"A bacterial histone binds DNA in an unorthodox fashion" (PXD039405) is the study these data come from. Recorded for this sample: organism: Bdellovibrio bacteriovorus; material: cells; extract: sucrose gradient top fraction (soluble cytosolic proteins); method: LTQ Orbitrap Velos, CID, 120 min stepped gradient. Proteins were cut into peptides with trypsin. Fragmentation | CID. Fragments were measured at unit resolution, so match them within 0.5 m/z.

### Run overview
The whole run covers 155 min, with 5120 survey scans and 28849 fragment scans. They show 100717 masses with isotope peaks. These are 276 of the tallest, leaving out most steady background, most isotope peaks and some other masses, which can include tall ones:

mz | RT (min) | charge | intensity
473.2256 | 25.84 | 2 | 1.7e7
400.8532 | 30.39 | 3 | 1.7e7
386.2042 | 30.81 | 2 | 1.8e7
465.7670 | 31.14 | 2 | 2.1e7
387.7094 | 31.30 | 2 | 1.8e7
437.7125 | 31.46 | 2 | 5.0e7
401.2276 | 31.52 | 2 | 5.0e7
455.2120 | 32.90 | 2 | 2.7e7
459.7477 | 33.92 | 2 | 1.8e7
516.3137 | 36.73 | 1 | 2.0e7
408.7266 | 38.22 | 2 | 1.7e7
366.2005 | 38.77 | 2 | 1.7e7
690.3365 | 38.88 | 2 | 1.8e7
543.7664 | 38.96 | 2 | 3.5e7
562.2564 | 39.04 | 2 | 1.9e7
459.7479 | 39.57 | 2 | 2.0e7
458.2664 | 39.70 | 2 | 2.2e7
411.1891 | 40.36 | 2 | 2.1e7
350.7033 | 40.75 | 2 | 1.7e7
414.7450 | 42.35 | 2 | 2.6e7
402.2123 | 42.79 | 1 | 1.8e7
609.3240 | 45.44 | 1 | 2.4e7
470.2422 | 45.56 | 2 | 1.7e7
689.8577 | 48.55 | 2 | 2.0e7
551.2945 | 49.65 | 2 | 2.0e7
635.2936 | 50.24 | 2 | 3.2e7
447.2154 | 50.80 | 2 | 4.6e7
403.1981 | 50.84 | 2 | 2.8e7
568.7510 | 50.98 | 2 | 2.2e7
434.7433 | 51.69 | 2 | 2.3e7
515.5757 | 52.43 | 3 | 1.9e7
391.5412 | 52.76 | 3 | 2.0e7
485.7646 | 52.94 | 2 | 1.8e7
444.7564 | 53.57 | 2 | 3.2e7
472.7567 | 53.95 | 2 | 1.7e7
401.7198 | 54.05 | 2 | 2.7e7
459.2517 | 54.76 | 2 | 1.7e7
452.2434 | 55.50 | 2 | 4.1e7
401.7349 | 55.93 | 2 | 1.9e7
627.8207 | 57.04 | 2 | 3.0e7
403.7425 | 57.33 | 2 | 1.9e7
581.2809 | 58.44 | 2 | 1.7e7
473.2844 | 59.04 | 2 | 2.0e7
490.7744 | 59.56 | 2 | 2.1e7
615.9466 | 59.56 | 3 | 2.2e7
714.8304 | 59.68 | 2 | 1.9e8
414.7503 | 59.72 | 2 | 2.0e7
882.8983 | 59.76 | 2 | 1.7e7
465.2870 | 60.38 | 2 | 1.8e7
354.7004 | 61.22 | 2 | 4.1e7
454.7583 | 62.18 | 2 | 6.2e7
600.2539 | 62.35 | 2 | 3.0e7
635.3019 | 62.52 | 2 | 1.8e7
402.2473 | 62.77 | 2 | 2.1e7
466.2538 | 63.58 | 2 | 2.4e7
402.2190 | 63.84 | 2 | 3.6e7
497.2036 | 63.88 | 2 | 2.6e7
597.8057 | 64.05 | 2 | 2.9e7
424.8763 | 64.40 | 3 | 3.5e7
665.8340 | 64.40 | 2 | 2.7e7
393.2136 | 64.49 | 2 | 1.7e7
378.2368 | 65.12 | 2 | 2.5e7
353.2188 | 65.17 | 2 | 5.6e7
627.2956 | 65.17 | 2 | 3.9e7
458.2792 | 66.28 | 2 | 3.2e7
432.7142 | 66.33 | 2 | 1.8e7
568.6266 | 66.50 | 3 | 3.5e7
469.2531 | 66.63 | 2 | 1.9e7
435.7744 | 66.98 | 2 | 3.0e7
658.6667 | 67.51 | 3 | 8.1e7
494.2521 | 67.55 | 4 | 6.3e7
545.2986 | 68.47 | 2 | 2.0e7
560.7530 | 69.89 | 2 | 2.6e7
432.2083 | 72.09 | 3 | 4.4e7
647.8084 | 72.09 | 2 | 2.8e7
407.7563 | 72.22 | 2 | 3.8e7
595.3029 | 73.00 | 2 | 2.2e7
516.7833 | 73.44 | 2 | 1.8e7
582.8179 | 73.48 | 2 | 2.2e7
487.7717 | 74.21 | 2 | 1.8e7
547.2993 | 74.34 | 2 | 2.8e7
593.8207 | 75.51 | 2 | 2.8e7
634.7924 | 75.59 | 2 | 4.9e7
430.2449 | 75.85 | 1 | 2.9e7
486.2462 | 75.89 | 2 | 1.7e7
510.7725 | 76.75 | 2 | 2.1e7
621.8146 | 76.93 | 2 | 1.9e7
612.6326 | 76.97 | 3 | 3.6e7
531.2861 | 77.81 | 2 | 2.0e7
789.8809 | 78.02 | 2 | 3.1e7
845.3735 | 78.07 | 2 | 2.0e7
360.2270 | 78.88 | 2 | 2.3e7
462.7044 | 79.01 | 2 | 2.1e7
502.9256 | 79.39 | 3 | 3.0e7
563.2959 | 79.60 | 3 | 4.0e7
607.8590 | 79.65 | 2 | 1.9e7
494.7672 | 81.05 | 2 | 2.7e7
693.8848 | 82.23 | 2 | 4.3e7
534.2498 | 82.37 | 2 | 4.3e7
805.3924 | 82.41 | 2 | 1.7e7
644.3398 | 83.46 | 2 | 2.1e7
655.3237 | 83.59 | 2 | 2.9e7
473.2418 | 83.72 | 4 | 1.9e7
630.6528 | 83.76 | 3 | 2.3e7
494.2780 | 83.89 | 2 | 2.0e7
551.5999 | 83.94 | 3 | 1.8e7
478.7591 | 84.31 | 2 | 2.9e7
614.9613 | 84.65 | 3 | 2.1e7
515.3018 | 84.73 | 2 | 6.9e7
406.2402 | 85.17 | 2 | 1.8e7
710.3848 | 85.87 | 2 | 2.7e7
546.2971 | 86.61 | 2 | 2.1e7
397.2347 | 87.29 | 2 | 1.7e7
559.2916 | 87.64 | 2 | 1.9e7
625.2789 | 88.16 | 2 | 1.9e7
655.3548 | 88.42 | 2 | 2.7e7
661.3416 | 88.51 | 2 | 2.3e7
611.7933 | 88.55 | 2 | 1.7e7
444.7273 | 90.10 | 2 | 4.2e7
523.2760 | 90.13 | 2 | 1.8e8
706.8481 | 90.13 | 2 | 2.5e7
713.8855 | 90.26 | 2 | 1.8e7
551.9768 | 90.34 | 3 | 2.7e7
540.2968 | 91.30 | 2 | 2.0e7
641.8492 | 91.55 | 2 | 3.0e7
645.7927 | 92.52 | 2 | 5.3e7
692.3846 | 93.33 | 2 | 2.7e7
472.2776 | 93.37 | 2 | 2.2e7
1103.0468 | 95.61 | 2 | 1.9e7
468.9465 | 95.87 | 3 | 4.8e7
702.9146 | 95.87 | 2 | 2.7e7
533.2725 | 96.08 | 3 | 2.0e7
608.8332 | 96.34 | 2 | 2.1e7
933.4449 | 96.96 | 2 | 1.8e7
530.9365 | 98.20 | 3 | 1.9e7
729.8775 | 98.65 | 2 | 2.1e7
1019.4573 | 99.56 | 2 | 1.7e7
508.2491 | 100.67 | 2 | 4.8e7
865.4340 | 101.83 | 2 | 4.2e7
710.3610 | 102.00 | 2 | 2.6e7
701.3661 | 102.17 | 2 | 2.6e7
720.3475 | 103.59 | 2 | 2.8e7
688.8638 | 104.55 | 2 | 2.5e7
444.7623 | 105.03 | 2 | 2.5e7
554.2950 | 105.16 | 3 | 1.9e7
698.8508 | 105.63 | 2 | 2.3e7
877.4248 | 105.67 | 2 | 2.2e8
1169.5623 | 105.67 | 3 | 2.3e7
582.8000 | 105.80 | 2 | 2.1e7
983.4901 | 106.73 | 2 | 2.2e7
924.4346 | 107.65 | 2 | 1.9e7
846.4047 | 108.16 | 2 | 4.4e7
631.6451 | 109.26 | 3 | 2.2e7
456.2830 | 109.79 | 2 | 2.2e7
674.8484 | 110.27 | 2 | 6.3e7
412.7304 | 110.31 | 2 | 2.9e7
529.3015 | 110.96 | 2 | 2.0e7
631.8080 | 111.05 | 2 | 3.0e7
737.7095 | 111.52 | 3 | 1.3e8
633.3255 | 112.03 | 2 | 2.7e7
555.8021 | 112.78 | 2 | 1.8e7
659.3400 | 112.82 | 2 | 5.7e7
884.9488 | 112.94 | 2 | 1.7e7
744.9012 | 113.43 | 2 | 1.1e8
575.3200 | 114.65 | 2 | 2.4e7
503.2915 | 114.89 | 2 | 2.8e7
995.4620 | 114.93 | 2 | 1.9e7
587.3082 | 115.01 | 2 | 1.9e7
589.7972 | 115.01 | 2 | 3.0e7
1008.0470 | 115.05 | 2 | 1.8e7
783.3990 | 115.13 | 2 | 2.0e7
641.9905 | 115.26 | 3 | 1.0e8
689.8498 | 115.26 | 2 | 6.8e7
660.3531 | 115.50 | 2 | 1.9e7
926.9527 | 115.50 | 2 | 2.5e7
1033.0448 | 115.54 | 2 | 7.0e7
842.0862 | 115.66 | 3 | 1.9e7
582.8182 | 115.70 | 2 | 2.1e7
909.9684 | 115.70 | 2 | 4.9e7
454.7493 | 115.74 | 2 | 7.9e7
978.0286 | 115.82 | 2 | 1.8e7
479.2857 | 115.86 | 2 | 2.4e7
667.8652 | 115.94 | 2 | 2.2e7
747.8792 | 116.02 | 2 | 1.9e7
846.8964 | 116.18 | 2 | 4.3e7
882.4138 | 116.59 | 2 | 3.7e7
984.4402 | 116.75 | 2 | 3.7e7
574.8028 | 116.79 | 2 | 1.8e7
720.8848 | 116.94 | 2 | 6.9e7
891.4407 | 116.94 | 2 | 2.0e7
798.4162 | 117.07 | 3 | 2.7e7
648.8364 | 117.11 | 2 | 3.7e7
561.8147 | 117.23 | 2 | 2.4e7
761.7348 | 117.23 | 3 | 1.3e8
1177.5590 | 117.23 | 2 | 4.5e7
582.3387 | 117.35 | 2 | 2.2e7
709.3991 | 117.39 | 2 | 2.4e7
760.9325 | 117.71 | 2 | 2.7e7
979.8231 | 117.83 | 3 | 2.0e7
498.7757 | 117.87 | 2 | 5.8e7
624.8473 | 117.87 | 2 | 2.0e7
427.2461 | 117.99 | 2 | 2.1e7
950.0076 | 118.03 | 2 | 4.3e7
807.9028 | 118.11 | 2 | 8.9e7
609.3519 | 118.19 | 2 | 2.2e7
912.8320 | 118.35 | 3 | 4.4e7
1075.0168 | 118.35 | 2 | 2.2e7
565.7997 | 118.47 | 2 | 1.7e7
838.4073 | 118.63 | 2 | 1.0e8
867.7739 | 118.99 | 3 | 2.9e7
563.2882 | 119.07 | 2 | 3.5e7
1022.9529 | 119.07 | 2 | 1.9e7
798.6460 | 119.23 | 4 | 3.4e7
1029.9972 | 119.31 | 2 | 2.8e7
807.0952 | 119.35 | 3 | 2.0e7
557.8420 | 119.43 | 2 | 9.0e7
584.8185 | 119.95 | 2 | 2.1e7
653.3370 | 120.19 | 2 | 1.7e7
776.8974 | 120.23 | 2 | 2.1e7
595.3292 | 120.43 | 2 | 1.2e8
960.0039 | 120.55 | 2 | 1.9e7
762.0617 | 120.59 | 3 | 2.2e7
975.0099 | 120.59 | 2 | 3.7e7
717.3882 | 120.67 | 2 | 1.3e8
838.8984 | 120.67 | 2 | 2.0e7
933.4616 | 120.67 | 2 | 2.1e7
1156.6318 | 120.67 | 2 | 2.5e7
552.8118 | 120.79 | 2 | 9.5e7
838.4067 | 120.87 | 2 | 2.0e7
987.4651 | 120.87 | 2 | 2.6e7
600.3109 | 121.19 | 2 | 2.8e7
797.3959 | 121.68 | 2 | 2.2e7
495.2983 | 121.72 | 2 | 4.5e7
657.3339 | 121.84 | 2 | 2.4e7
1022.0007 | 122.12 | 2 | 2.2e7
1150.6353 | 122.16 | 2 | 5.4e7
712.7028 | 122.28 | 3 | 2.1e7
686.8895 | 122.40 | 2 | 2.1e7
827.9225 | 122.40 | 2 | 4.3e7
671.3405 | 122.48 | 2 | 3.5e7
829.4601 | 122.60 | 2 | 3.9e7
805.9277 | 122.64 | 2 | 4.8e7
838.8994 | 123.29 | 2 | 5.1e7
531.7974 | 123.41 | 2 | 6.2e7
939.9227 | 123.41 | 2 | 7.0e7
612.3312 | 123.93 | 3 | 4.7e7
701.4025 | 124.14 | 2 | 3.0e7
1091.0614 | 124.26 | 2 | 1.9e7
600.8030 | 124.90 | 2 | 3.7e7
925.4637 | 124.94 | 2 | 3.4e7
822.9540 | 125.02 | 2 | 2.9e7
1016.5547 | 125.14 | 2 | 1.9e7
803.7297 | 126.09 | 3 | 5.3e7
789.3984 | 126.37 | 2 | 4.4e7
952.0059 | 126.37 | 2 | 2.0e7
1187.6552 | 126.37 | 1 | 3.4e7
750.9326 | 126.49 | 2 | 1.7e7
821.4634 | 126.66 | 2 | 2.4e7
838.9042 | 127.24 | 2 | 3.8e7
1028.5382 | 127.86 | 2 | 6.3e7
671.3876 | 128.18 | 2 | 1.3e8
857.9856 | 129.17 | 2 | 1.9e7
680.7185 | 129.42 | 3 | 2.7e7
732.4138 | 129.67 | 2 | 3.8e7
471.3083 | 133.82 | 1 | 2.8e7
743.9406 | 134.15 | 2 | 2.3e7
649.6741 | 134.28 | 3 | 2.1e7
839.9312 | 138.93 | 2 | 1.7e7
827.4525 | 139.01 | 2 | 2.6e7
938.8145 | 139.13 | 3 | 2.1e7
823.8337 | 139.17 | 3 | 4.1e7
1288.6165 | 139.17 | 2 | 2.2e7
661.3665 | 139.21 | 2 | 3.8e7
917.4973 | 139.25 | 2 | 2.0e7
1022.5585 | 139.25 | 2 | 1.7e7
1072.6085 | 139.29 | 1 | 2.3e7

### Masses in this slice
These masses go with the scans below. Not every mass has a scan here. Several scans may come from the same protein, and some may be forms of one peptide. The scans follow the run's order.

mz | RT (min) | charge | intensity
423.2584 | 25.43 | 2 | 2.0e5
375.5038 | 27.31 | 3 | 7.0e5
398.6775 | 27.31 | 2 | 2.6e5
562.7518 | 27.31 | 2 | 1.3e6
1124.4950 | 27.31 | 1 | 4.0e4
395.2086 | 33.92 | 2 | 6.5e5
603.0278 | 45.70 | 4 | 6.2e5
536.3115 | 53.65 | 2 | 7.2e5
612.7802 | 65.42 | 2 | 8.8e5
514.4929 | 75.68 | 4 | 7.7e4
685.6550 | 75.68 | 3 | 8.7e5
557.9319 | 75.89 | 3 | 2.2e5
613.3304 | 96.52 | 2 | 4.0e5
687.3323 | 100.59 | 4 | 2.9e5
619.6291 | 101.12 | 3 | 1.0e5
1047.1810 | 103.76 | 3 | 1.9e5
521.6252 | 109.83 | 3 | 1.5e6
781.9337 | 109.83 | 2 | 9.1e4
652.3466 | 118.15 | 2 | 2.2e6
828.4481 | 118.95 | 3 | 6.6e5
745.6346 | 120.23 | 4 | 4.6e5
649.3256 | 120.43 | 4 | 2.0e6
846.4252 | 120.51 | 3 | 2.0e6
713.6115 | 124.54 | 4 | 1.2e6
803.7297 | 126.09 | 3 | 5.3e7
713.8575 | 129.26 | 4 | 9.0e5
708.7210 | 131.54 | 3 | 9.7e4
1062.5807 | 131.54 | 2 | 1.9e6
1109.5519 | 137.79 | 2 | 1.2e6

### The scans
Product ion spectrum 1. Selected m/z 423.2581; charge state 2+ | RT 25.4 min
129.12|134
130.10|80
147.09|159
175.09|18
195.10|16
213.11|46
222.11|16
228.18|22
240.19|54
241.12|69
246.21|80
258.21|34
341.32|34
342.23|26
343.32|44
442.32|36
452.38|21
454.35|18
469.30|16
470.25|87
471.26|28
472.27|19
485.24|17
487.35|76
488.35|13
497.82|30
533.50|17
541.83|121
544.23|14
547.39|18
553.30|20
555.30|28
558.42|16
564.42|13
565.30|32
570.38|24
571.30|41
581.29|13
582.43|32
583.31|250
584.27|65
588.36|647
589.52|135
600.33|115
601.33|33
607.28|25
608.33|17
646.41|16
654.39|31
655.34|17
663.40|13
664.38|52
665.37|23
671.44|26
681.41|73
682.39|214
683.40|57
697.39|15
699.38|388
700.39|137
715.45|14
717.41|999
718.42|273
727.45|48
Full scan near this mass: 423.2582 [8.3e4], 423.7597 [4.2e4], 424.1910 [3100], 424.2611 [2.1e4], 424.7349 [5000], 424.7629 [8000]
Peaks accounted for: 147.09 = y(1), 246.21 = y(2), 588.36 = y(5), 717.41 = y(6), 258.21 = b(2), 600.33 = b(5), 699.38 = b(6), 129.12 = y(1)-18, 228.18 = y(2)-18, 570.38 = y(5)-18, 571.30 = y(5)-17, 240.19 = b(2)-18, 241.12 = b(2)-17, 583.31 = b(5)-17, 681.41 = b(6)-18, 682.39 = b(6)-17, 671.44 = a(6), 470.25 = b(4)-17 or y(4)-17, 584.27 = b(5)-17 iso1, 589.52 = y(5) iso1, 601.33 = b(5) iso1, 683.40 = b(6)-17 iso1, 718.42 = y(6) iso1
Possible peptides:
* KETQLVK - confident, 99%

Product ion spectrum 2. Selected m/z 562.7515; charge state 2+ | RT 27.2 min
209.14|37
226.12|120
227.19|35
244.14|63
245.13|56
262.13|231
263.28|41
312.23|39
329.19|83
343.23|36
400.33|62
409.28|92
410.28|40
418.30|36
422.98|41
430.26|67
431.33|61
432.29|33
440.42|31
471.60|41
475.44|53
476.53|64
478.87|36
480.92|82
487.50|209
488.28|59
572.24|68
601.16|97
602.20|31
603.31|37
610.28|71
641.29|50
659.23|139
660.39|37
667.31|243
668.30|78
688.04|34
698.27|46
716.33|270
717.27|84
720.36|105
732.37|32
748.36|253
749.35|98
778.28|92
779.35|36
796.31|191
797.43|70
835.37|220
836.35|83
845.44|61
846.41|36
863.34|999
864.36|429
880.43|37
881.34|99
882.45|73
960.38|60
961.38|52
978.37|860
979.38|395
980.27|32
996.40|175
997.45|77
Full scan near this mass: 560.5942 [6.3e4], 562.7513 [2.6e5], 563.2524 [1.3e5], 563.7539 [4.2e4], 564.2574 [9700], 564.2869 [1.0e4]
Peaks accounted for: 262.13 = y(2), 409.28 = y(3), 610.28 = y(6), 667.31 = y(7), 796.31 = y(8), 329.19 = b(3), 572.24 = b(6), 659.23 = b(7), 716.33 = b(8), 863.34 = b(9), 978.37 = b(10), 244.14 = y(2)-18, 778.28 = y(8)-18, 312.23 = b(3)-17, 641.29 = b(7)-18, 698.27 = b(8)-18, 845.44 = b(9)-18, 960.38 = b(10)-18, 430.26 = a(4), 835.37 = a(9), 660.39 = b(7) iso1, 668.30 = y(7) iso1, 717.27 = b(8) iso1, 797.43 = y(8) iso1, 864.36 = b(9) iso1, 979.38 = b(10) iso1
Possible peptides:
* DGREGGSGFDK - confident, 99%

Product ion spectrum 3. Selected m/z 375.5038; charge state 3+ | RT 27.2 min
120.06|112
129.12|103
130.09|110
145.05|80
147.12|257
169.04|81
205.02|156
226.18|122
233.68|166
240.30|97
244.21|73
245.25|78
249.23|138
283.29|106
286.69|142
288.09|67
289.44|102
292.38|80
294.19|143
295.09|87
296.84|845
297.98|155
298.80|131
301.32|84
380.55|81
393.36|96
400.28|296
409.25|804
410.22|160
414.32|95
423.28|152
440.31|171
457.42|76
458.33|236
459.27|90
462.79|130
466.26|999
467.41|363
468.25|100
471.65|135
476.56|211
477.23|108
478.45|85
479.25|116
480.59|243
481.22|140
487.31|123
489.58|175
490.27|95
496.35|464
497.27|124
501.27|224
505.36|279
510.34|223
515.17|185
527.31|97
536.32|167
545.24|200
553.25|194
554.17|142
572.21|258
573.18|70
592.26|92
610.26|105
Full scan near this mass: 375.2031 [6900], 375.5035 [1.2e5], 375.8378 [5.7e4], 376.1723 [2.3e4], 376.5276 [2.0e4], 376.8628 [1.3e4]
Same neutral mass as scan 2, at another charge and at about the same time. The peaks in common include scan 2's b(6), y(3) and y(6).
Peaks accounted for: 147.12 = y(1), 409.25 = y(3), 466.26 = y(4), 553.25 = y(5), 610.26 = y(6), 505.36 = y(10)^2, 515.17 = b(5), 572.21 = b(6), 286.69 = b(6)^2, 129.12 = y(1)-18, 130.09 = y(1)-17, 244.21 = y(2)-18, 245.25 = y(2)-17, 296.84 = y(6)-18^2, 496.35 = y(10)-18^2, 145.05 = a(2), 120.06 = F immonium, 410.22 = y(3) iso1, 467.41 = y(4) iso1, 573.18 = b(6) iso1
Possible peptides:
* DGREGGSGFDK - confident, 99%

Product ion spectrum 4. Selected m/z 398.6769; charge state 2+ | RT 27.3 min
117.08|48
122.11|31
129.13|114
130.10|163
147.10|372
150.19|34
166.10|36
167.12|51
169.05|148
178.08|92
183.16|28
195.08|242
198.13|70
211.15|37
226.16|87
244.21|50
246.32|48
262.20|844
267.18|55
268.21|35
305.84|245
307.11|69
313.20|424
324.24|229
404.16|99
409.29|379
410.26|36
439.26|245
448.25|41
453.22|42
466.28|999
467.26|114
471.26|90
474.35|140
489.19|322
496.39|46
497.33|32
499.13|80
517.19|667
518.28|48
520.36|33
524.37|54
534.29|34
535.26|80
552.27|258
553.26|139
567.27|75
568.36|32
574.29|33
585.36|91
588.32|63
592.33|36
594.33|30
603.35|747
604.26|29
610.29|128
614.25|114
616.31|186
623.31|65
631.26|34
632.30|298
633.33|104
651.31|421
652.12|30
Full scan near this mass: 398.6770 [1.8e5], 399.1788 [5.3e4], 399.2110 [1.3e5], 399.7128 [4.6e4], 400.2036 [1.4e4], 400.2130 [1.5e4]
Compared with scan 2, this peptide measures about 328.15 Da lighter. The peaks in common include that scan's y(2), y(3) and y(6). Moved by the same mass: scan 2's b(9) to 535.26 (b(6) here).
Peaks accounted for: 147.10 = y(1), 262.20 = y(2), 409.29 = y(3), 466.28 = y(4), 553.26 = y(5), 610.29 = y(6), 305.84 = y(6)^2, 535.26 = b(6), 129.13 = y(1)-18, 130.10 = y(1)-17, 448.25 = y(4)-18, 592.33 = y(6)-18, 169.05 = b(2)-18, 226.16 = b(3)-18, 313.20 = b(4)-18, 517.19 = b(6)-18, 632.30 = b(7)-18, 410.26 = y(3) iso1, 467.26 = y(4) iso1, 518.28 = b(6)-18 iso1, 633.33 = b(7)-18 iso1
Possible peptides:
* EGGSGFDK - confident, 99%

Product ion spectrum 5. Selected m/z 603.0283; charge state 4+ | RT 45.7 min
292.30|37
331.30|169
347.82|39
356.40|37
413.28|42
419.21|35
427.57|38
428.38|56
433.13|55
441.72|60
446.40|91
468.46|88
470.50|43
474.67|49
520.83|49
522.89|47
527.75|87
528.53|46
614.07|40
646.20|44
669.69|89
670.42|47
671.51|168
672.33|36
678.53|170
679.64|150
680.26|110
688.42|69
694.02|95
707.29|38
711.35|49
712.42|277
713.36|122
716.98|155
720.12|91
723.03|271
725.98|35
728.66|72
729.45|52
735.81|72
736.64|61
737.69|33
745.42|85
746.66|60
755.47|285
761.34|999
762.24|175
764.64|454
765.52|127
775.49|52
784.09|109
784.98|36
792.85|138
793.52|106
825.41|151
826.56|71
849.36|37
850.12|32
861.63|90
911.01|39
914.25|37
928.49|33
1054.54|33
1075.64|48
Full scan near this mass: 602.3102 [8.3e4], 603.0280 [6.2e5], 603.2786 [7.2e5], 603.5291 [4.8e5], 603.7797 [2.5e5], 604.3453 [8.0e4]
Peaks accounted for: 331.30 = y(3), 446.40 = y(4), 712.42 = y(6), 825.41 = y(7), 1054.54 = y(9), 527.75 = y(9)^2, 671.51 = y(12)^2, 764.64 = y(14)^2, 861.63 = y(16)^2, 911.01 = y(17)^2, 723.03 = y(20)^3, 761.34 = y(21)^3, 688.42 = b(6), 745.42 = b(7), 614.07 = b(12)^2, 678.53 = b(13)^2, 792.85 = b(15)^2, 694.02 = b(19)^3, 428.38 = y(4)-18, 670.42 = b(6)-18, 720.12 = b(14)-18^2, 784.09 = b(15)-18^2, 713.36 = y(6) iso1, 826.56 = y(7) iso1
Possible peptides:
* KDESEVGHGEGTETQIEHDGVR - confident, 99%

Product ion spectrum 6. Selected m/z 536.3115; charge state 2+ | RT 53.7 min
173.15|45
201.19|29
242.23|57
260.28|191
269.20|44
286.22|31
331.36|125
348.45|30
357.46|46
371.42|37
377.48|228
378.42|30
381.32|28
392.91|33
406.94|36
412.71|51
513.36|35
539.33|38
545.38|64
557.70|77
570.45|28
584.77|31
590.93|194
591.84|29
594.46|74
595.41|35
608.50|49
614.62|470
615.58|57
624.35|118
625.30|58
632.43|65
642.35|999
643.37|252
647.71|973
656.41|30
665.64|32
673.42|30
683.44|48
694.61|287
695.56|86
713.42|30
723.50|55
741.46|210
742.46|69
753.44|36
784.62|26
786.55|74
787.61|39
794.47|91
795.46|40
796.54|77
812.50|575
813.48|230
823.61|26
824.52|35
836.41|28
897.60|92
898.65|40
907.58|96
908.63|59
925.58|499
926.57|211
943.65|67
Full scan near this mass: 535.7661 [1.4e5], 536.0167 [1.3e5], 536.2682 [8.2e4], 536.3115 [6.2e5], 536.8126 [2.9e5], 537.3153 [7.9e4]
Peaks accounted for: 260.28 = y(2), 331.36 = y(3), 545.38 = y(5), 673.42 = y(6), 786.55 = y(7), 286.22 = b(2), 642.35 = b(5), 741.46 = b(6), 812.50 = b(7), 925.58 = b(8), 242.23 = y(2)-18, 656.41 = y(6)-17, 269.20 = b(2)-17, 381.32 = b(3)-18, 624.35 = b(5)-18, 723.50 = b(6)-18, 794.47 = b(7)-18, 907.58 = b(8)-18, 713.42 = a(6), 897.60 = a(8), 643.37 = b(5) iso1, 742.46 = b(6) iso1, 787.61 = y(7) iso1, 813.48 = b(7) iso1, 926.57 = b(8) iso1
Possible peptides:
* ERLQDVALK - confident, 99%

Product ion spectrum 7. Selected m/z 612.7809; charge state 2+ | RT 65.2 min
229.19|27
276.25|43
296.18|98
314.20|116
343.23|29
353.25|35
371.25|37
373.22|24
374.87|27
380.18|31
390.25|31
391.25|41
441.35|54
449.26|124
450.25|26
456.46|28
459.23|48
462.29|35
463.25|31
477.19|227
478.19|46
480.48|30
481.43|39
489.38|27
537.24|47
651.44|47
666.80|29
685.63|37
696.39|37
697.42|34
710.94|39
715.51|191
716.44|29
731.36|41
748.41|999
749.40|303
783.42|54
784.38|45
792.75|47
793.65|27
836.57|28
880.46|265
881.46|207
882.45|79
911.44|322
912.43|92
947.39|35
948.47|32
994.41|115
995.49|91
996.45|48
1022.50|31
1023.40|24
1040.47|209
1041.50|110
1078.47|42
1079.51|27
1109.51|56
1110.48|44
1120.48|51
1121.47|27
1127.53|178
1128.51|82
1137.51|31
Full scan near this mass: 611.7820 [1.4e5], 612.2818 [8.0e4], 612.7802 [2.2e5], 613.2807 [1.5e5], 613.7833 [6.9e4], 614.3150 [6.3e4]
Peaks accounted for: 390.25 = y(3), 537.24 = y(4), 651.44 = y(5), 748.41 = y(6), 911.44 = y(7), 1040.47 = y(8), 1127.53 = y(9), 314.20 = b(3), 477.19 = b(4), 1078.47 = b(9), 373.22 = y(3)-17, 731.36 = y(6)-17, 1022.50 = y(8)-18, 1109.51 = y(9)-18, 296.18 = b(3)-18, 459.23 = b(4)-18, 449.26 = a(4), 478.19 = b(4) iso1, 749.40 = y(6) iso1, 912.43 = y(7) iso1, 1041.50 = y(8) iso1, 1079.51 = b(9) iso1, 1128.51 = y(9) iso1
Possible peptides:
* PSEYPNFQDK - confident, 99%

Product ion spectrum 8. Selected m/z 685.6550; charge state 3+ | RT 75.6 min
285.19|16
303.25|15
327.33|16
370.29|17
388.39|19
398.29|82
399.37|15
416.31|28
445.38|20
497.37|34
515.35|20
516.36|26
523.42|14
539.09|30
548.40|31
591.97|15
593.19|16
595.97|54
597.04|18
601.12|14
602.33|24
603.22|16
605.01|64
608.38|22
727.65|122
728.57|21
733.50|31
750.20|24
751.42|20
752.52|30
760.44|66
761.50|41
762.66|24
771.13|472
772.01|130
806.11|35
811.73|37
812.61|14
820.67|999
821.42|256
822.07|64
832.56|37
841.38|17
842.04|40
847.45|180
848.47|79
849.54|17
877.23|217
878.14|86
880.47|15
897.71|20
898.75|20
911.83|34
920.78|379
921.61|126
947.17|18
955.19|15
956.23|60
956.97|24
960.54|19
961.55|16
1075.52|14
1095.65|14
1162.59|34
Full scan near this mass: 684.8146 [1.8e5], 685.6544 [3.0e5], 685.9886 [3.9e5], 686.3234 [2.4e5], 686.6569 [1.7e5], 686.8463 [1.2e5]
Peaks accounted for: 516.36 = y(9)^2, 727.65 = y(12)^2, 771.13 = y(13)^2, 820.67 = y(14)^2, 920.78 = y(16)^2, 956.23 = y(17)^2, 416.31 = b(5), 602.33 = b(7), 398.29 = b(5)-18, 497.37 = b(6)-18, 399.37 = b(5)-18 iso1
Possible peptides:
* SGASIVSC(+57.02)DM(+15.99)TDEAALQKR - confident, 99%

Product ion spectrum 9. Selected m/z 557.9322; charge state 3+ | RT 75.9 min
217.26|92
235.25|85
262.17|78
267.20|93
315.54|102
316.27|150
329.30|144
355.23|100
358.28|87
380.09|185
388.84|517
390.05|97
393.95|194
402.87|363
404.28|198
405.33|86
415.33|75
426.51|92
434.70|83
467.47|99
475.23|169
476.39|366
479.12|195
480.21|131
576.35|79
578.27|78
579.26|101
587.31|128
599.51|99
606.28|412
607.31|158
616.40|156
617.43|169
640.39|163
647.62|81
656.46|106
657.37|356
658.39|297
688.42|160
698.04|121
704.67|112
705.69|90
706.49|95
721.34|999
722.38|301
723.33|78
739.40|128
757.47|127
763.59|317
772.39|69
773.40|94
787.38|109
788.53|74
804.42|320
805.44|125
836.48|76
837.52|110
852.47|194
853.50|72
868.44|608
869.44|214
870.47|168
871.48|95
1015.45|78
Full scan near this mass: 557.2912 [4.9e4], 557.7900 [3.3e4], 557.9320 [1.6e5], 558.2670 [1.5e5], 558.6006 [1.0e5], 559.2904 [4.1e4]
Peaks accounted for: 262.17 = y(2), 475.23 = y(4), 606.28 = y(5), 721.34 = y(6), 868.44 = y(7), 434.70 = y(7)^2, 1015.45 = y(8), 772.39 = y(13)^2, 657.37 = b(6), 329.30 = b(6)^2, 804.42 = b(7), 402.87 = b(7)^2, 476.39 = b(8)^2, 599.51 = b(10)^2, 656.46 = b(11)^2, 763.59 = b(13)^2, 267.20 = b(2)-18, 607.31 = y(5) iso1, 722.38 = y(6) iso1, 805.44 = b(7) iso1, 869.44 = y(7) iso1
Possible peptides:
* KREDGAFFDMNVDK - confident, 99%

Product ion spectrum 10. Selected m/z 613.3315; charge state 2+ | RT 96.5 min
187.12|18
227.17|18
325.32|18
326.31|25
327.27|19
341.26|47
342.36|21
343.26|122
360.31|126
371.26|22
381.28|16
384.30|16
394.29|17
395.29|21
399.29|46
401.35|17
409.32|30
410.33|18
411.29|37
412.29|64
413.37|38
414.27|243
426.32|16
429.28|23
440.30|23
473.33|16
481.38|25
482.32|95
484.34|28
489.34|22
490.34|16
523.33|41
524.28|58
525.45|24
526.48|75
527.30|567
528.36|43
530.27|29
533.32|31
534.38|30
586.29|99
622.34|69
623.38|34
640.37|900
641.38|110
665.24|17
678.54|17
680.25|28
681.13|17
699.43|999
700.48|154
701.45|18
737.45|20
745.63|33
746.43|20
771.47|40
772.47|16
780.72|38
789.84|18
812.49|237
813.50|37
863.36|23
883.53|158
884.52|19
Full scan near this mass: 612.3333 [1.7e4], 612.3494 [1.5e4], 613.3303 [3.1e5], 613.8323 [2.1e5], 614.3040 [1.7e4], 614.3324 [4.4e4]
Peaks accounted for: 360.31 = y(3), 489.34 = y(4), 586.29 = y(5), 699.43 = y(6), 812.49 = y(7), 883.53 = y(8), 343.26 = b(3), 414.27 = b(4), 527.30 = b(5), 640.37 = b(6), 737.45 = b(7), 326.31 = b(3)-17, 622.34 = b(6)-18, 528.36 = b(5) iso1, 641.38 = b(6) iso1, 700.48 = y(6) iso1, 813.50 = y(7) iso1, 884.52 = y(8) iso1
Possible peptides:
* DVQALLPENAR - confident, 99%

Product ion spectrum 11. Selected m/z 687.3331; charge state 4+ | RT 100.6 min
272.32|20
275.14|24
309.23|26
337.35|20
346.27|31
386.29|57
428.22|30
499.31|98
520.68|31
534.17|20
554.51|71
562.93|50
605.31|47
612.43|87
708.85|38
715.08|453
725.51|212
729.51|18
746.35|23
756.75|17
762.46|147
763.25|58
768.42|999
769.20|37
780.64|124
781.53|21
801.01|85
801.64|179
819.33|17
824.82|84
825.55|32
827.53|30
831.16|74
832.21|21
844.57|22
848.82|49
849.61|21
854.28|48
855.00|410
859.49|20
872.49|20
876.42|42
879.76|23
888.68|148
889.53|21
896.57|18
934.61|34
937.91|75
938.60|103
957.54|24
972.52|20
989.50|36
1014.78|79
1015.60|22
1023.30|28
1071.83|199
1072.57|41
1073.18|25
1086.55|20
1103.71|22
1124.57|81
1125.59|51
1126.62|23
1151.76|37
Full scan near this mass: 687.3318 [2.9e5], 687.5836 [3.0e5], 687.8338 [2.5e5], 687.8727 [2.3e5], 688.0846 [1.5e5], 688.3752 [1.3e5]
Peaks accounted for: 275.14 = y(2), 780.64 = y(13)^2, 831.16 = y(14)^2, 888.68 = y(15)^2, 937.91 = y(16)^2, 1023.30 = y(18)^2, 1071.83 = y(19)^2, 715.08 = y(19)^3, 1151.76 = y(20)^2, 346.27 = b(3), 605.31 = b(5), 872.49 = b(8), 1086.55 = b(10), 824.82 = b(22)^3
Possible peptides:
* ANC(+57.02)VC(+57.02)PGLVDTPIHQFHALPEDQK - confident, 98%

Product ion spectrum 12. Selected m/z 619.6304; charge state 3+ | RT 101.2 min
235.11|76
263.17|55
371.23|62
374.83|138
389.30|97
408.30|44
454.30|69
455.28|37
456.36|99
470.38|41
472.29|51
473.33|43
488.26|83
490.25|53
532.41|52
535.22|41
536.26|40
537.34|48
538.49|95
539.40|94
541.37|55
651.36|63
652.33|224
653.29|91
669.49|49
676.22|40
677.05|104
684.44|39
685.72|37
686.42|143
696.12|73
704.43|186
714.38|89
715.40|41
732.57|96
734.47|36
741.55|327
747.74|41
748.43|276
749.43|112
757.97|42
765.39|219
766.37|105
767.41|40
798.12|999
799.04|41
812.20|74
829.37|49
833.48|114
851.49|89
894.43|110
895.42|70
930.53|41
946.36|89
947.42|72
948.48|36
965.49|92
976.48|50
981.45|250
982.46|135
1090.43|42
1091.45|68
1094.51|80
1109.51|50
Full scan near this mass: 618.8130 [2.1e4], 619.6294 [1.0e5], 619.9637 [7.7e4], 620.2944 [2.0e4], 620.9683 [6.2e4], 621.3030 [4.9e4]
Relative to scan 7, this peptide measures about 632.32 Da heavier. Shared peaks include that scan's y(4), y(5) and y(6). Shifted by that mass: that scan's b(3) to 946.36 (b(8) here), b(4) to 1109.51 (b(9) here).
Peaks accounted for: 537.34 = y(4), 651.36 = y(5), 748.43 = y(6), 374.83 = y(6)^2, 456.36 = y(7)^2, 677.05 = y(11)^2, 741.55 = y(12)^2, 798.12 = y(13)^2, 263.17 = b(2), 946.36 = b(8), 1109.51 = b(9), 734.47 = b(12)^2, 894.43 = y(7)-17, 732.57 = y(12)-18^2, 235.11 = a(2), 749.43 = y(6) iso1, 895.42 = y(7)-17 iso1
Possible peptides:
* DFLEKPSEYPNFQDK - confident, 99%

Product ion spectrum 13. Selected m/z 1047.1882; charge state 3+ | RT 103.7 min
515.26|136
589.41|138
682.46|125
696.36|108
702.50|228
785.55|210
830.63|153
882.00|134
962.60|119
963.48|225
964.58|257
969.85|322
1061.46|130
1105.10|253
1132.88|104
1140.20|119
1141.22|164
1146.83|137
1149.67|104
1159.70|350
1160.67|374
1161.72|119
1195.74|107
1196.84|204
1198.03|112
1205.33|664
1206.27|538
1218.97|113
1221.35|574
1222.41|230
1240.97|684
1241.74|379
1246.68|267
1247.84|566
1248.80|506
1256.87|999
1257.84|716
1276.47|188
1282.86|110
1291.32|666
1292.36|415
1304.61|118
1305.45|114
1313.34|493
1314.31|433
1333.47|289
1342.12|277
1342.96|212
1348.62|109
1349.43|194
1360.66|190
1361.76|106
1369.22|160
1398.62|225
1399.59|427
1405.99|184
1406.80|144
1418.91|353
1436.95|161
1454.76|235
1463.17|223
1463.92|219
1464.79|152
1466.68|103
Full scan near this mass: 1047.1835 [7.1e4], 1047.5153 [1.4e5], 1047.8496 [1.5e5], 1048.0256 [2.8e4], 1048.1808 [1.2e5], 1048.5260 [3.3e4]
Peaks accounted for: none
Possible peptides: none found

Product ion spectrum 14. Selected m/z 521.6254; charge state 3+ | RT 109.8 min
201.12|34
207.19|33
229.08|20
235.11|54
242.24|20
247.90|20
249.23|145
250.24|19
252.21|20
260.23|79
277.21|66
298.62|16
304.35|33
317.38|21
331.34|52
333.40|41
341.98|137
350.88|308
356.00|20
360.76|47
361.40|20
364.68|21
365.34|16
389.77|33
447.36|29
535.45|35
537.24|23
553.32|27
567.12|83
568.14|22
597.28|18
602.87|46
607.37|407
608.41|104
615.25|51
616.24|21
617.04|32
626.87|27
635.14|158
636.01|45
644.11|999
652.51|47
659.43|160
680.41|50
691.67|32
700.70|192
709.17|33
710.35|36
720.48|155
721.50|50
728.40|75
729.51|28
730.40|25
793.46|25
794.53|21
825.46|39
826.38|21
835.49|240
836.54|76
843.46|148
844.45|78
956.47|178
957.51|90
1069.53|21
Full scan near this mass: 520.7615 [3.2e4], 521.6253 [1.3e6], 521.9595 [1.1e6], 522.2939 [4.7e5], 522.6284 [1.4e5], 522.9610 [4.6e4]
Peaks accounted for: 260.23 = y(2), 331.34 = y(3), 607.37 = y(5), 720.48 = y(6), 360.76 = y(6)^2, 835.49 = y(7), 644.11 = y(11)^2, 700.70 = y(12)^2, 277.21 = b(2), 615.25 = b(5), 728.40 = b(6), 364.68 = b(6)^2, 843.46 = b(7), 956.47 = b(8), 1069.53 = b(9), 535.45 = b(9)^2, 652.51 = b(11)^2, 242.24 = y(2)-18, 635.14 = y(11)-18^2, 597.28 = b(5)-18, 710.35 = b(6)-18, 249.23 = a(2), 608.41 = y(5) iso1, 616.24 = b(5) iso1, 721.50 = y(6) iso1, 729.51 = b(6) iso1, 836.54 = y(7) iso1, 844.45 = b(7) iso1, 957.51 = b(8) iso1
Possible peptides:
* YINHSIDLIYAIK - confident, 99%

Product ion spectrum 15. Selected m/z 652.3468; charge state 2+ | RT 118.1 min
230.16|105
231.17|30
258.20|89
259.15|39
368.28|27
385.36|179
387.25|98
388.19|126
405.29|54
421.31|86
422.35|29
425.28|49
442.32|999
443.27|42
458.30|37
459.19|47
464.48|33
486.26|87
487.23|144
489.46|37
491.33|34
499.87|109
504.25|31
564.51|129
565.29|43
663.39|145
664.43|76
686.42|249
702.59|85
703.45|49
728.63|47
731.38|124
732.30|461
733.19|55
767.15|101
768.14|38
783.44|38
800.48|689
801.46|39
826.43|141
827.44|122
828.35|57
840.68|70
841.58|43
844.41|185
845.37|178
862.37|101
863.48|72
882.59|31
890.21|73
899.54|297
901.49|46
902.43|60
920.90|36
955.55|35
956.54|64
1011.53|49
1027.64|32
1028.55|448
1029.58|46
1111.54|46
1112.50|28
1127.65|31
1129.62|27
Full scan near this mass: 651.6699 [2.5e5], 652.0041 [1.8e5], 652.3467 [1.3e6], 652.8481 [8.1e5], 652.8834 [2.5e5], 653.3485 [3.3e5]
Peaks accounted for: 385.36 = y(3), 442.32 = y(4), 686.42 = y(6), 800.48 = y(7), 899.54 = y(8), 1028.55 = y(9), 405.29 = b(3), 504.25 = b(4), 862.37 = b(7), 1129.62 = b(10), 368.28 = y(3)-17, 425.28 = y(4)-17, 783.44 = y(7)-17, 882.59 = y(8)-17, 1011.53 = y(9)-17, 258.20 = b(2)-18, 387.25 = b(3)-18, 388.19 = b(3)-17, 486.26 = b(4)-18, 487.23 = b(4)-17, 731.38 = b(6)-18, 732.30 = b(6)-17, 844.41 = b(7)-18, 901.49 = b(8)-18, 902.43 = b(8)-17, 1111.54 = b(10)-18, 443.27 = y(4) iso1, 733.19 = b(6)-17 iso1, 801.46 = y(7) iso1, 1029.58 = y(9) iso1
Possible peptides:
* QFEVNMLGPLR - confident, 99%

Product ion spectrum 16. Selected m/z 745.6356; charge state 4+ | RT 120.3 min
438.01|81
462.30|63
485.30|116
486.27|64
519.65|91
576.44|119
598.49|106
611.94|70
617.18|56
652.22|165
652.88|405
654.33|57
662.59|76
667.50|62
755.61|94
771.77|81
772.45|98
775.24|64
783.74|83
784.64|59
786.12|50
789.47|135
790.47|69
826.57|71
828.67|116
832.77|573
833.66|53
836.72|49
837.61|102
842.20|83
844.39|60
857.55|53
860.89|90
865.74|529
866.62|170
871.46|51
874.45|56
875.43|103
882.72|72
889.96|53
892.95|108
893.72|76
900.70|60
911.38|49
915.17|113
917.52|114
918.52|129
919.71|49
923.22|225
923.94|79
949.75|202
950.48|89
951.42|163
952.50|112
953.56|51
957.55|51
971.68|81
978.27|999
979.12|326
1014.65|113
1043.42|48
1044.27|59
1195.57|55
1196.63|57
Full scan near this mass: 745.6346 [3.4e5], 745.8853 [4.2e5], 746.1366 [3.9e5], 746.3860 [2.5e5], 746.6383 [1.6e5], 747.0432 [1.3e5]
Peaks accounted for: 789.47 = y(7), 1195.57 = y(11), 598.49 = y(11)^2, 783.74 = y(14)^2, 865.74 = y(15)^2, 915.17 = y(16)^2, 971.68 = y(17)^2, 832.77 = y(22)^3, 951.42 = y(25)^3, 485.30 = b(4), 462.30 = b(8)^2, 519.65 = b(9)^2, 576.44 = b(10)^2, 771.77 = b(13)^2, 828.67 = b(14)^2, 892.95 = b(15)^2, 949.75 = b(17)^2, 1014.65 = b(18)^2, 790.47 = y(7) iso1
Possible peptides:
* KLQDPFGHDLVYELEGGEYSLK(+57.02)SLGK - possible, 60%
* KLQDPFGHDLVYELEGGEYSLKSLGK(+57.02) - unlikely, 5%
The site of the modification is ambiguous.

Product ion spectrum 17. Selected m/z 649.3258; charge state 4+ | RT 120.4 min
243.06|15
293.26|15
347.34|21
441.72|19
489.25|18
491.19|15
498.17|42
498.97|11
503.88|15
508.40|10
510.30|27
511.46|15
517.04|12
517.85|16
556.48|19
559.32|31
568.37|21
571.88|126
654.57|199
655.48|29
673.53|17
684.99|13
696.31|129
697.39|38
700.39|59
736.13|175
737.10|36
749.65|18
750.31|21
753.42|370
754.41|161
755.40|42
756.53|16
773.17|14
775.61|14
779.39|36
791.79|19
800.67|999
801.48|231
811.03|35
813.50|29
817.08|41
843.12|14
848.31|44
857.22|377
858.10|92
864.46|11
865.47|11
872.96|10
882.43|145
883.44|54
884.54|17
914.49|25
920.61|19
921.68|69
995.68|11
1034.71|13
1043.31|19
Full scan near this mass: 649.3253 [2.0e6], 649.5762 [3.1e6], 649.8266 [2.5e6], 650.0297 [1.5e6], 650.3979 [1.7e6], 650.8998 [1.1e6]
Peaks accounted for: 347.34 = y(3), 510.30 = y(4), 696.31 = y(6), 753.42 = y(7), 882.43 = y(8), 498.17 = y(9)^2, 654.57 = b(11)^2, 736.13 = b(12)^2, 800.67 = b(13)^2, 857.22 = b(14)^2, 571.88 = b(14)^3, 921.68 = b(15)^2, 697.39 = y(6) iso1, 754.41 = y(7) iso1, 883.44 = y(8) iso1
Possible peptides:
* K(+57.02)LQDPFGHDLVYELEGGEYSLK - possible, 45%
* KLQDPFGH(+57.02)DLVYELEGGEYSLK - unlikely, 15%
The site of the modification is ambiguous.

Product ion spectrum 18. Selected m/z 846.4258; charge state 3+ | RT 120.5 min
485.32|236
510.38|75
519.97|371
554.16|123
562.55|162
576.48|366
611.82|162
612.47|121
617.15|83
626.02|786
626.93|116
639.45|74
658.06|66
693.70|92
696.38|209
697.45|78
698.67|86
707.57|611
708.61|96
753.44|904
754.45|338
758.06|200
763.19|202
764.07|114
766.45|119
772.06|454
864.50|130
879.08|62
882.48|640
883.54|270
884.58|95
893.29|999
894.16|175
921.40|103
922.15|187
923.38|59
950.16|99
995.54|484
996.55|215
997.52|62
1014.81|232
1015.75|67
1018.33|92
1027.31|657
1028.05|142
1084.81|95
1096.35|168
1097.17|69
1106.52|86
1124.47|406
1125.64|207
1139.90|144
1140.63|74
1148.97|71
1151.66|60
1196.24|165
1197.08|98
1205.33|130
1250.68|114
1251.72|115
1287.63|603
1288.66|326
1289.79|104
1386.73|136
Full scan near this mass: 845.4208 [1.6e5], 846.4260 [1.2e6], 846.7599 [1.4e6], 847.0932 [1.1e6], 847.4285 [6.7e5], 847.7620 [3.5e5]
Peaks accounted for: 510.38 = y(4), 639.45 = y(5), 696.38 = y(6), 753.44 = y(7), 882.48 = y(8), 995.54 = y(9), 1124.47 = y(10), 1287.63 = y(11), 1386.73 = y(12), 1027.31 = y(18)^2, 1084.81 = y(19)^2, 1148.97 = y(20)^2, 1205.33 = y(21)^2, 485.32 = b(4), 519.97 = b(9)^2, 1151.66 = b(10), 576.48 = b(10)^2, 1250.68 = b(11), 626.02 = b(11)^2, 707.57 = b(12)^2, 772.06 = b(13)^2, 893.29 = b(15)^2, 921.40 = b(16)^2, 950.16 = b(17)^2, 1014.81 = b(18)^2, 1096.35 = b(19)^2, 864.50 = y(8)-18, 1106.52 = y(10)-18, 1196.24 = b(21)^2 or y(21)-18^2, 697.45 = y(6) iso1, 754.45 = y(7) iso1, 883.54 = y(8) iso1, 996.55 = y(9) iso1, 1125.64 = y(10) iso1, 1288.66 = y(11) iso1
Possible peptides:
* KLQDPFGHDLVYELEGGEYSLK - confident, 99%

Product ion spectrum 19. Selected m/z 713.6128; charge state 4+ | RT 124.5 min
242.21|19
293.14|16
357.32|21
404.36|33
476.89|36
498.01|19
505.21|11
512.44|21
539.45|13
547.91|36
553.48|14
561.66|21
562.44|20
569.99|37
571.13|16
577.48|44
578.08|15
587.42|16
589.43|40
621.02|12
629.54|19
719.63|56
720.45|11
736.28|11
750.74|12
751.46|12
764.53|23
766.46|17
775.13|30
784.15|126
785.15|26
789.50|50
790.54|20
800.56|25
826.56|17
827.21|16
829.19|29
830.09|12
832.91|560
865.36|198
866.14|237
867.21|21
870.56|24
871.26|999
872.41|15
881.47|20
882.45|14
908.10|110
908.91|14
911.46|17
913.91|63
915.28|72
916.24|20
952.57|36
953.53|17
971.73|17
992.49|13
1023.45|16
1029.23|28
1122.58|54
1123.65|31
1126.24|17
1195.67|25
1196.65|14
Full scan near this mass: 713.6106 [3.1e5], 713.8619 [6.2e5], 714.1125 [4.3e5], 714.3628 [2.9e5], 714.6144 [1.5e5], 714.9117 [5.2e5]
Peaks accounted for: 404.36 = y(4), 589.43 = y(5), 789.50 = y(7), 952.57 = y(8), 476.89 = y(8)^2, 569.99 = y(10)^2, 1195.67 = y(11), 719.63 = y(13)^2, 784.15 = y(14)^2, 865.36 = y(15)^2, 915.28 = y(16)^2, 1029.23 = y(18)^2, 832.91 = y(22)^3, 871.26 = y(23)^3, 357.32 = b(3), 512.44 = b(9)^2, 1122.58 = b(10), 764.53 = b(13)^2, 829.19 = b(14)^2, 775.13 = y(14)-18^2, 790.54 = y(7) iso1, 953.53 = y(8) iso1, 1123.65 = b(10) iso1, 1196.65 = y(11) iso1
Possible peptides:
* LQDPFGHDLVYELEGGEYSLK(+57.02)SLGK - likely, 70%

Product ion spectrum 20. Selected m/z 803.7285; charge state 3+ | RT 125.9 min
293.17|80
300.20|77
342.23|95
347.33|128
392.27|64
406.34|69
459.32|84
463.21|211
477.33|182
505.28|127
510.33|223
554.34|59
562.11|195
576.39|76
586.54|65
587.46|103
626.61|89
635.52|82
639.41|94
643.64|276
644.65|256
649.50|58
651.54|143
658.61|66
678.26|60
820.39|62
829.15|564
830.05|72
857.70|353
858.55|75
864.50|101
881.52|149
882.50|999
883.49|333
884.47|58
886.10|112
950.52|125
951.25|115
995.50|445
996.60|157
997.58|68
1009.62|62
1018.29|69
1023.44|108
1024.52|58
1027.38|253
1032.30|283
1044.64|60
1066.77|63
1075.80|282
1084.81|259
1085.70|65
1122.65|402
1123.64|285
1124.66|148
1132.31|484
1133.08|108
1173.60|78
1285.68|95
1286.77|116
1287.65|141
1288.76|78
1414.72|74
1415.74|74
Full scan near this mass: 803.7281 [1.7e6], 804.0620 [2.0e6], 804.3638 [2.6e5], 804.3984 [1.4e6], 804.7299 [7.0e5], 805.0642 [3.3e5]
Compared with scan 18, this peptide measures about 128.09 Da lighter. Recurring here: scan 18's y(4), y(5), y(8), y(9), y(11), y(18)^2 and y(19)^2. Shifted by that mass, divided by the ion's charge: scan 18's b(11) to 1122.65 (b(10) here), b(11)^2 to 562.11 (b(10)^2 here), b(12)^2 to 643.64 (b(11)^2 here), b(15)^2 to 829.15 (b(14)^2 here), b(16)^2 to 857.70 (b(15)^2 here).
Peaks accounted for: 347.33 = y(3), 510.33 = y(4), 639.41 = y(5), 882.50 = y(8), 995.50 = y(9), 1287.65 = y(11), 1027.38 = y(18)^2, 1084.81 = y(19)^2, 1122.65 = b(10), 562.11 = b(10)^2, 1285.68 = b(11), 643.64 = b(11)^2, 1414.72 = b(12), 829.15 = b(14)^2, 857.70 = b(15)^2, 886.10 = b(16)^2, 950.52 = b(17)^2, 1032.30 = b(18)^2, 1132.31 = b(20)^2, 864.50 = y(8)-18, 1066.77 = b(19)-18^2, 1075.80 = b(19)^2 or y(19)-18^2, 883.49 = y(8) iso1, 996.60 = y(9) iso1, 1123.64 = b(10) iso1, 1288.76 = y(11) iso1, 1415.74 = b(12) iso1
Possible peptides:
* LQDPFGHDLVYELEGGEYSLK - confident, 99%

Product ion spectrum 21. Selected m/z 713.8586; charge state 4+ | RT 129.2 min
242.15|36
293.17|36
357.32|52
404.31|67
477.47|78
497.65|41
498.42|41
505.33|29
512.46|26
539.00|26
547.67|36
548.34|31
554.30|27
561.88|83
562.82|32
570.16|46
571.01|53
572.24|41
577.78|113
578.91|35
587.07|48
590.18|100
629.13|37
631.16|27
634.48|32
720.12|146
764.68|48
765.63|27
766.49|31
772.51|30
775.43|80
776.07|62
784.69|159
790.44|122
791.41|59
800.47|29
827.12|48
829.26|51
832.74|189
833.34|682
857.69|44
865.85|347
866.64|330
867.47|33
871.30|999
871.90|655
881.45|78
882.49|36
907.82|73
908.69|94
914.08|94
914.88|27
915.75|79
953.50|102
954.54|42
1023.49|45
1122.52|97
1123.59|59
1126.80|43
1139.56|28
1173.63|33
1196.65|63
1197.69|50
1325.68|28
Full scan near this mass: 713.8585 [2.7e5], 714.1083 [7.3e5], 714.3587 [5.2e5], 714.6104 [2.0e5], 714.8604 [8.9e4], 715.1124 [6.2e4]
Compared with scan 20, this peptide measures about 443.24 Da heavier. Recurring here: scan 20's b(10) and b(10)^2. Moved by the same mass: scan 20's y(3) to 790.44 (y(7) here), y(4) to 953.50 (y(8) here), y(8) to 1325.68 (y(12) here).
Peaks accounted for: 404.31 = y(4), 590.18 = y(5), 790.44 = y(7), 953.50 = y(8), 1139.56 = y(10), 1196.65 = y(11), 1325.68 = y(12), 720.12 = y(13)^2, 784.69 = y(14)^2, 865.85 = y(15)^2, 577.78 = y(15)^3, 832.74 = y(22)^3, 871.30 = y(23)^3, 914.08 = y(24)^3, 242.15 = b(2), 1023.49 = b(9), 1122.52 = b(10), 561.88 = b(10)^2, 772.51 = y(7)-18, 775.43 = y(14)-18^2, 791.41 = y(7) iso1, 954.54 = y(8) iso1, 1123.59 = b(10) iso1, 1197.69 = y(11) iso1
Possible peptides:
* LQDPFGHDLVYELEGGEYSLK(+58.01)SLGK - likely, 70%

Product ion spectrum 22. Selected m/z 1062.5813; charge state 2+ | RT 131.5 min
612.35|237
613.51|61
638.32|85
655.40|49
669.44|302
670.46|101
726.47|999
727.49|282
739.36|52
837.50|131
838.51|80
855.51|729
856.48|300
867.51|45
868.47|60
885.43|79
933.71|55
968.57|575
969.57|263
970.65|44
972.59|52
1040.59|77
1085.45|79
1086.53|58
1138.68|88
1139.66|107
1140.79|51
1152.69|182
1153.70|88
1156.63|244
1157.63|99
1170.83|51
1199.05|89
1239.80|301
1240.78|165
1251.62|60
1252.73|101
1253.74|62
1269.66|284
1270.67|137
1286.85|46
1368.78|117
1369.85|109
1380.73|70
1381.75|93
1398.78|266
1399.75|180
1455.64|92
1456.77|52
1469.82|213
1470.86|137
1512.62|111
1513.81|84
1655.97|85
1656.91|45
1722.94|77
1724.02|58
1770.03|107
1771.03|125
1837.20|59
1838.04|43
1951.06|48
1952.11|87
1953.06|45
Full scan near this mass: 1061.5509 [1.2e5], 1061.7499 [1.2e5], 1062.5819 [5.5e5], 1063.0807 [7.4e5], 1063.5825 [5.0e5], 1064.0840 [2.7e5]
Peaks accounted for: 612.35 = y(5), 669.44 = y(6), 726.47 = y(7), 855.51 = y(8), 968.57 = y(9), 1152.69 = y(11), 1239.80 = y(12), 1368.78 = y(13), 1469.82 = y(14), 1655.97 = y(15), 1770.03 = y(16), 655.40 = b(6), 885.43 = b(8), 972.59 = b(9), 1085.45 = b(10), 1156.63 = b(11), 1269.66 = b(12), 1398.78 = b(13), 1455.64 = b(14), 1722.94 = b(17), 837.50 = y(8)-18, 638.32 = b(6)-17, 739.36 = b(7)-17, 867.51 = b(8)-18, 868.47 = b(8)-17, 1138.68 = b(11)-18, 1139.66 = b(11)-17, 1251.62 = b(12)-18, 1252.73 = b(12)-17, 1380.73 = b(13)-18, 1381.75 = b(13)-17, 613.51 = y(5) iso1, 670.46 = y(6) iso1, 727.49 = y(7) iso1, 856.48 = y(8) iso1, 969.57 = y(9) iso1, 1086.53 = b(10) iso1, 1140.79 = b(11)-17 iso1, 1153.70 = y(11) iso1, 1157.63 = b(11) iso1, 1240.78 = y(12) iso1, 1253.74 = b(12)-17 iso1, 1270.67 = b(12) iso1, 1369.85 = y(13) iso1, 1399.75 = b(13) iso1, 1456.77 = b(14) iso1, 1470.86 = y(14) iso1, 1656.91 = y(15) iso1, 1724.02 = b(17) iso1, 1771.03 = y(16) iso1
Possible peptides:
* AALVNWTESLALEGGPLNIR - confident, 99%

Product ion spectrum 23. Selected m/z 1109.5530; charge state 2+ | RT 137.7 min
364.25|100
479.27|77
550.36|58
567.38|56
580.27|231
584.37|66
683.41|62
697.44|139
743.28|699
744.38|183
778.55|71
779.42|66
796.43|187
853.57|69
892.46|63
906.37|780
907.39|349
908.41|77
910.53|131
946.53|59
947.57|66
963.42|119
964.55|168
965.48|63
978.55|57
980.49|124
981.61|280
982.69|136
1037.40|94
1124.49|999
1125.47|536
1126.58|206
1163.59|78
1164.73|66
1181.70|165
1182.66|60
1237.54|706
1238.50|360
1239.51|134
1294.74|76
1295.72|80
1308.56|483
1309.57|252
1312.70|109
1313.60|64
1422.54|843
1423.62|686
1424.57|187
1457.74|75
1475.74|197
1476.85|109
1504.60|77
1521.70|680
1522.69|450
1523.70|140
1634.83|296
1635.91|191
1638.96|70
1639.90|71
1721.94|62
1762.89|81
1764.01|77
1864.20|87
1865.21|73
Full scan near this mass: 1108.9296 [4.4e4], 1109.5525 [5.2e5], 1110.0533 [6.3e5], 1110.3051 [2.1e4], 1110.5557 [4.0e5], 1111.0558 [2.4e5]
Peaks accounted for: 364.25 = y(3), 479.27 = y(4), 580.27 = y(5), 743.28 = y(6), 906.37 = y(7), 1037.40 = y(8), 1124.49 = y(9), 1237.54 = y(10), 1308.56 = y(11), 1422.54 = y(12), 1521.70 = y(13), 1634.83 = y(14), 1762.89 = y(15), 584.37 = b(5), 697.44 = b(6), 796.43 = b(7), 910.53 = b(8), 981.61 = b(9), 1181.70 = b(11), 1312.70 = b(12), 1475.74 = b(13), 1638.96 = b(14), 1504.60 = y(13)-17, 567.38 = b(5)-17, 778.55 = b(7)-18, 892.46 = b(8)-18, 964.55 = b(9)-17, 1163.59 = b(11)-18, 1294.74 = b(12)-18, 1295.72 = b(12)-17, 1457.74 = b(13)-18, 1721.94 = b(15)-18, 744.38 = y(6) iso1, 907.39 = y(7) iso1, 965.48 = b(9)-17 iso1, 982.69 = b(9) iso1, 1125.47 = y(9) iso1, 1182.66 = b(11) iso1, 1238.50 = y(10) iso1, 1309.57 = y(11) iso1, 1313.60 = b(12) iso1, 1423.62 = y(12) iso1, 1476.85 = b(13) iso1, 1522.69 = y(13) iso1, 1635.91 = y(14) iso1, 1639.90 = b(14) iso1, 1764.01 = y(15) iso1
Possible peptides:
* IQLTQIVNALSMYYTDC(+57.02)GK - confident, 99%

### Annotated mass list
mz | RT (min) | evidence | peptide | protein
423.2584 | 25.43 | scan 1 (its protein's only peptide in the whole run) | KETQLVK | HNH nuclease domain-containing protein (A0A1Z3NBE2) (rests on one peptide)
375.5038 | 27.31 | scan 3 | DGREGGSGFDK | Type II secretion system core protein G (Q6MMN5)
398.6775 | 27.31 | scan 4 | EGGSGFDK | Type II secretion system core protein G (Q6MMN5)
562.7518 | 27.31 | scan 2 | DGREGGSGFDK | Type II secretion system core protein G (Q6MMN5)
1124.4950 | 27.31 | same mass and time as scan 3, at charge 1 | DGREGGSGFDK | Type II secretion system core protein G (Q6MMN5)
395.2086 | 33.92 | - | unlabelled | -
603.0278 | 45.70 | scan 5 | KDESEVGHGEGTETQIEHDGVR | Lipoprotein SmpA/OmlA domain-containing protein (Q6MIS9)
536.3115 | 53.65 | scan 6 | ERLQDVALK | fabG
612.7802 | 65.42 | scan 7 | PSEYPNFQDK | Uncharacterized protein (Q6MLA6)
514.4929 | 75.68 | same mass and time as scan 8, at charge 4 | SGASIVSC(+57.02)DM(+15.99)TDEAALQKR | a variant or close relative of fabG
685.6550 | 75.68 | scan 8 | SGASIVSC(+57.02)DM(+15.99)TDEAALQKR | a variant or close relative of fabG
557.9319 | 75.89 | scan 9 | KREDGAFFDMNVDK | Uncharacterized protein (Q6MLA6)
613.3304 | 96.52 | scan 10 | DVQALLPENAR | Lipoprotein SmpA/OmlA domain-containing protein (Q6MIS9)
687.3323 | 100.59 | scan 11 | ANC(+57.02)VC(+57.02)PGLVDTPIHQFHALPEDQK | fabG
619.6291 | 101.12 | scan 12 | DFLEKPSEYPNFQDK | Uncharacterized protein (Q6MLA6)
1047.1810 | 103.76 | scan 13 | unlabelled | -
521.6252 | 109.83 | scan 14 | YINHSIDLIYAIK | Uncharacterized protein (Q6MLA6)
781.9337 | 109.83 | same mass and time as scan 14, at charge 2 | YINHSIDLIYAIK | Uncharacterized protein (Q6MLA6)
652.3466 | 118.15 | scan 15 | QFEVNMLGPLR | fabG
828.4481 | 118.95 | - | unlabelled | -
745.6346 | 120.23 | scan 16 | KLQDPFGHDLVYELEGGEYSLK(+57.02)SLGK (uncertain) | Type II secretion system core protein G (Q6MMN5), if the peptide is right
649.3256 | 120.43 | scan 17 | K(+57.02)LQDPFGHDLVYELEGGEYSLK (only a guess) | Type II secretion system core protein G (Q6MMN5), if the peptide is right
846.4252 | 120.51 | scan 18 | KLQDPFGHDLVYELEGGEYSLK | Type II secretion system core protein G (Q6MMN5)
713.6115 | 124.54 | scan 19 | LQDPFGHDLVYELEGGEYSLK(+57.02)SLGK (uncertain) | Type II secretion system core protein G (Q6MMN5), if the peptide is right
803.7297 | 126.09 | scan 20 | LQDPFGHDLVYELEGGEYSLK | Type II secretion system core protein G (Q6MMN5)
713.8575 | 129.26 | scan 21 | LQDPFGHDLVYELEGGEYSLK(+58.01)SLGK (uncertain) | Type II secretion system core protein G (Q6MMN5), if the peptide is right
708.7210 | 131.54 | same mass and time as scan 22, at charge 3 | AALVNWTESLALEGGPLNIR | fabG
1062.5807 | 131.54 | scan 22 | AALVNWTESLALEGGPLNIR | fabG
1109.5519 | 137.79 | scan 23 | IQLTQIVNALSMYYTDC(+57.02)GK | Type II secretion system core protein G (Q6MMN5)

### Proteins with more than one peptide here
- Scans 2, 3, 4, 18, 20 and 23: 5 peptides of Type II secretion system core protein G (Bd1591, Q6MMN5). These scans cover residues 47-65, 92-113 and 118-128 of its 136 residues. Scans 16, 17, 19 and 21 may belong here too.
- Scans 5 and 10: 2 peptides of Lipoprotein SmpA/OmlA domain-containing protein (Bd3069, Q6MIS9). These scans cover residues 105-137 of its 157 residues.
- Scans 6, 8, 11, 15 and 22: 5 peptides of Oxidoreductase (fabG, Q6MLN8) or of its close relatives.
- Scans 7, 9, 12 and 14: 4 peptides of Uncharacterized protein (Bd2109, Q6MLA6). These scans cover residues 18-31, 62-76 and 80-92 of its 196 residues.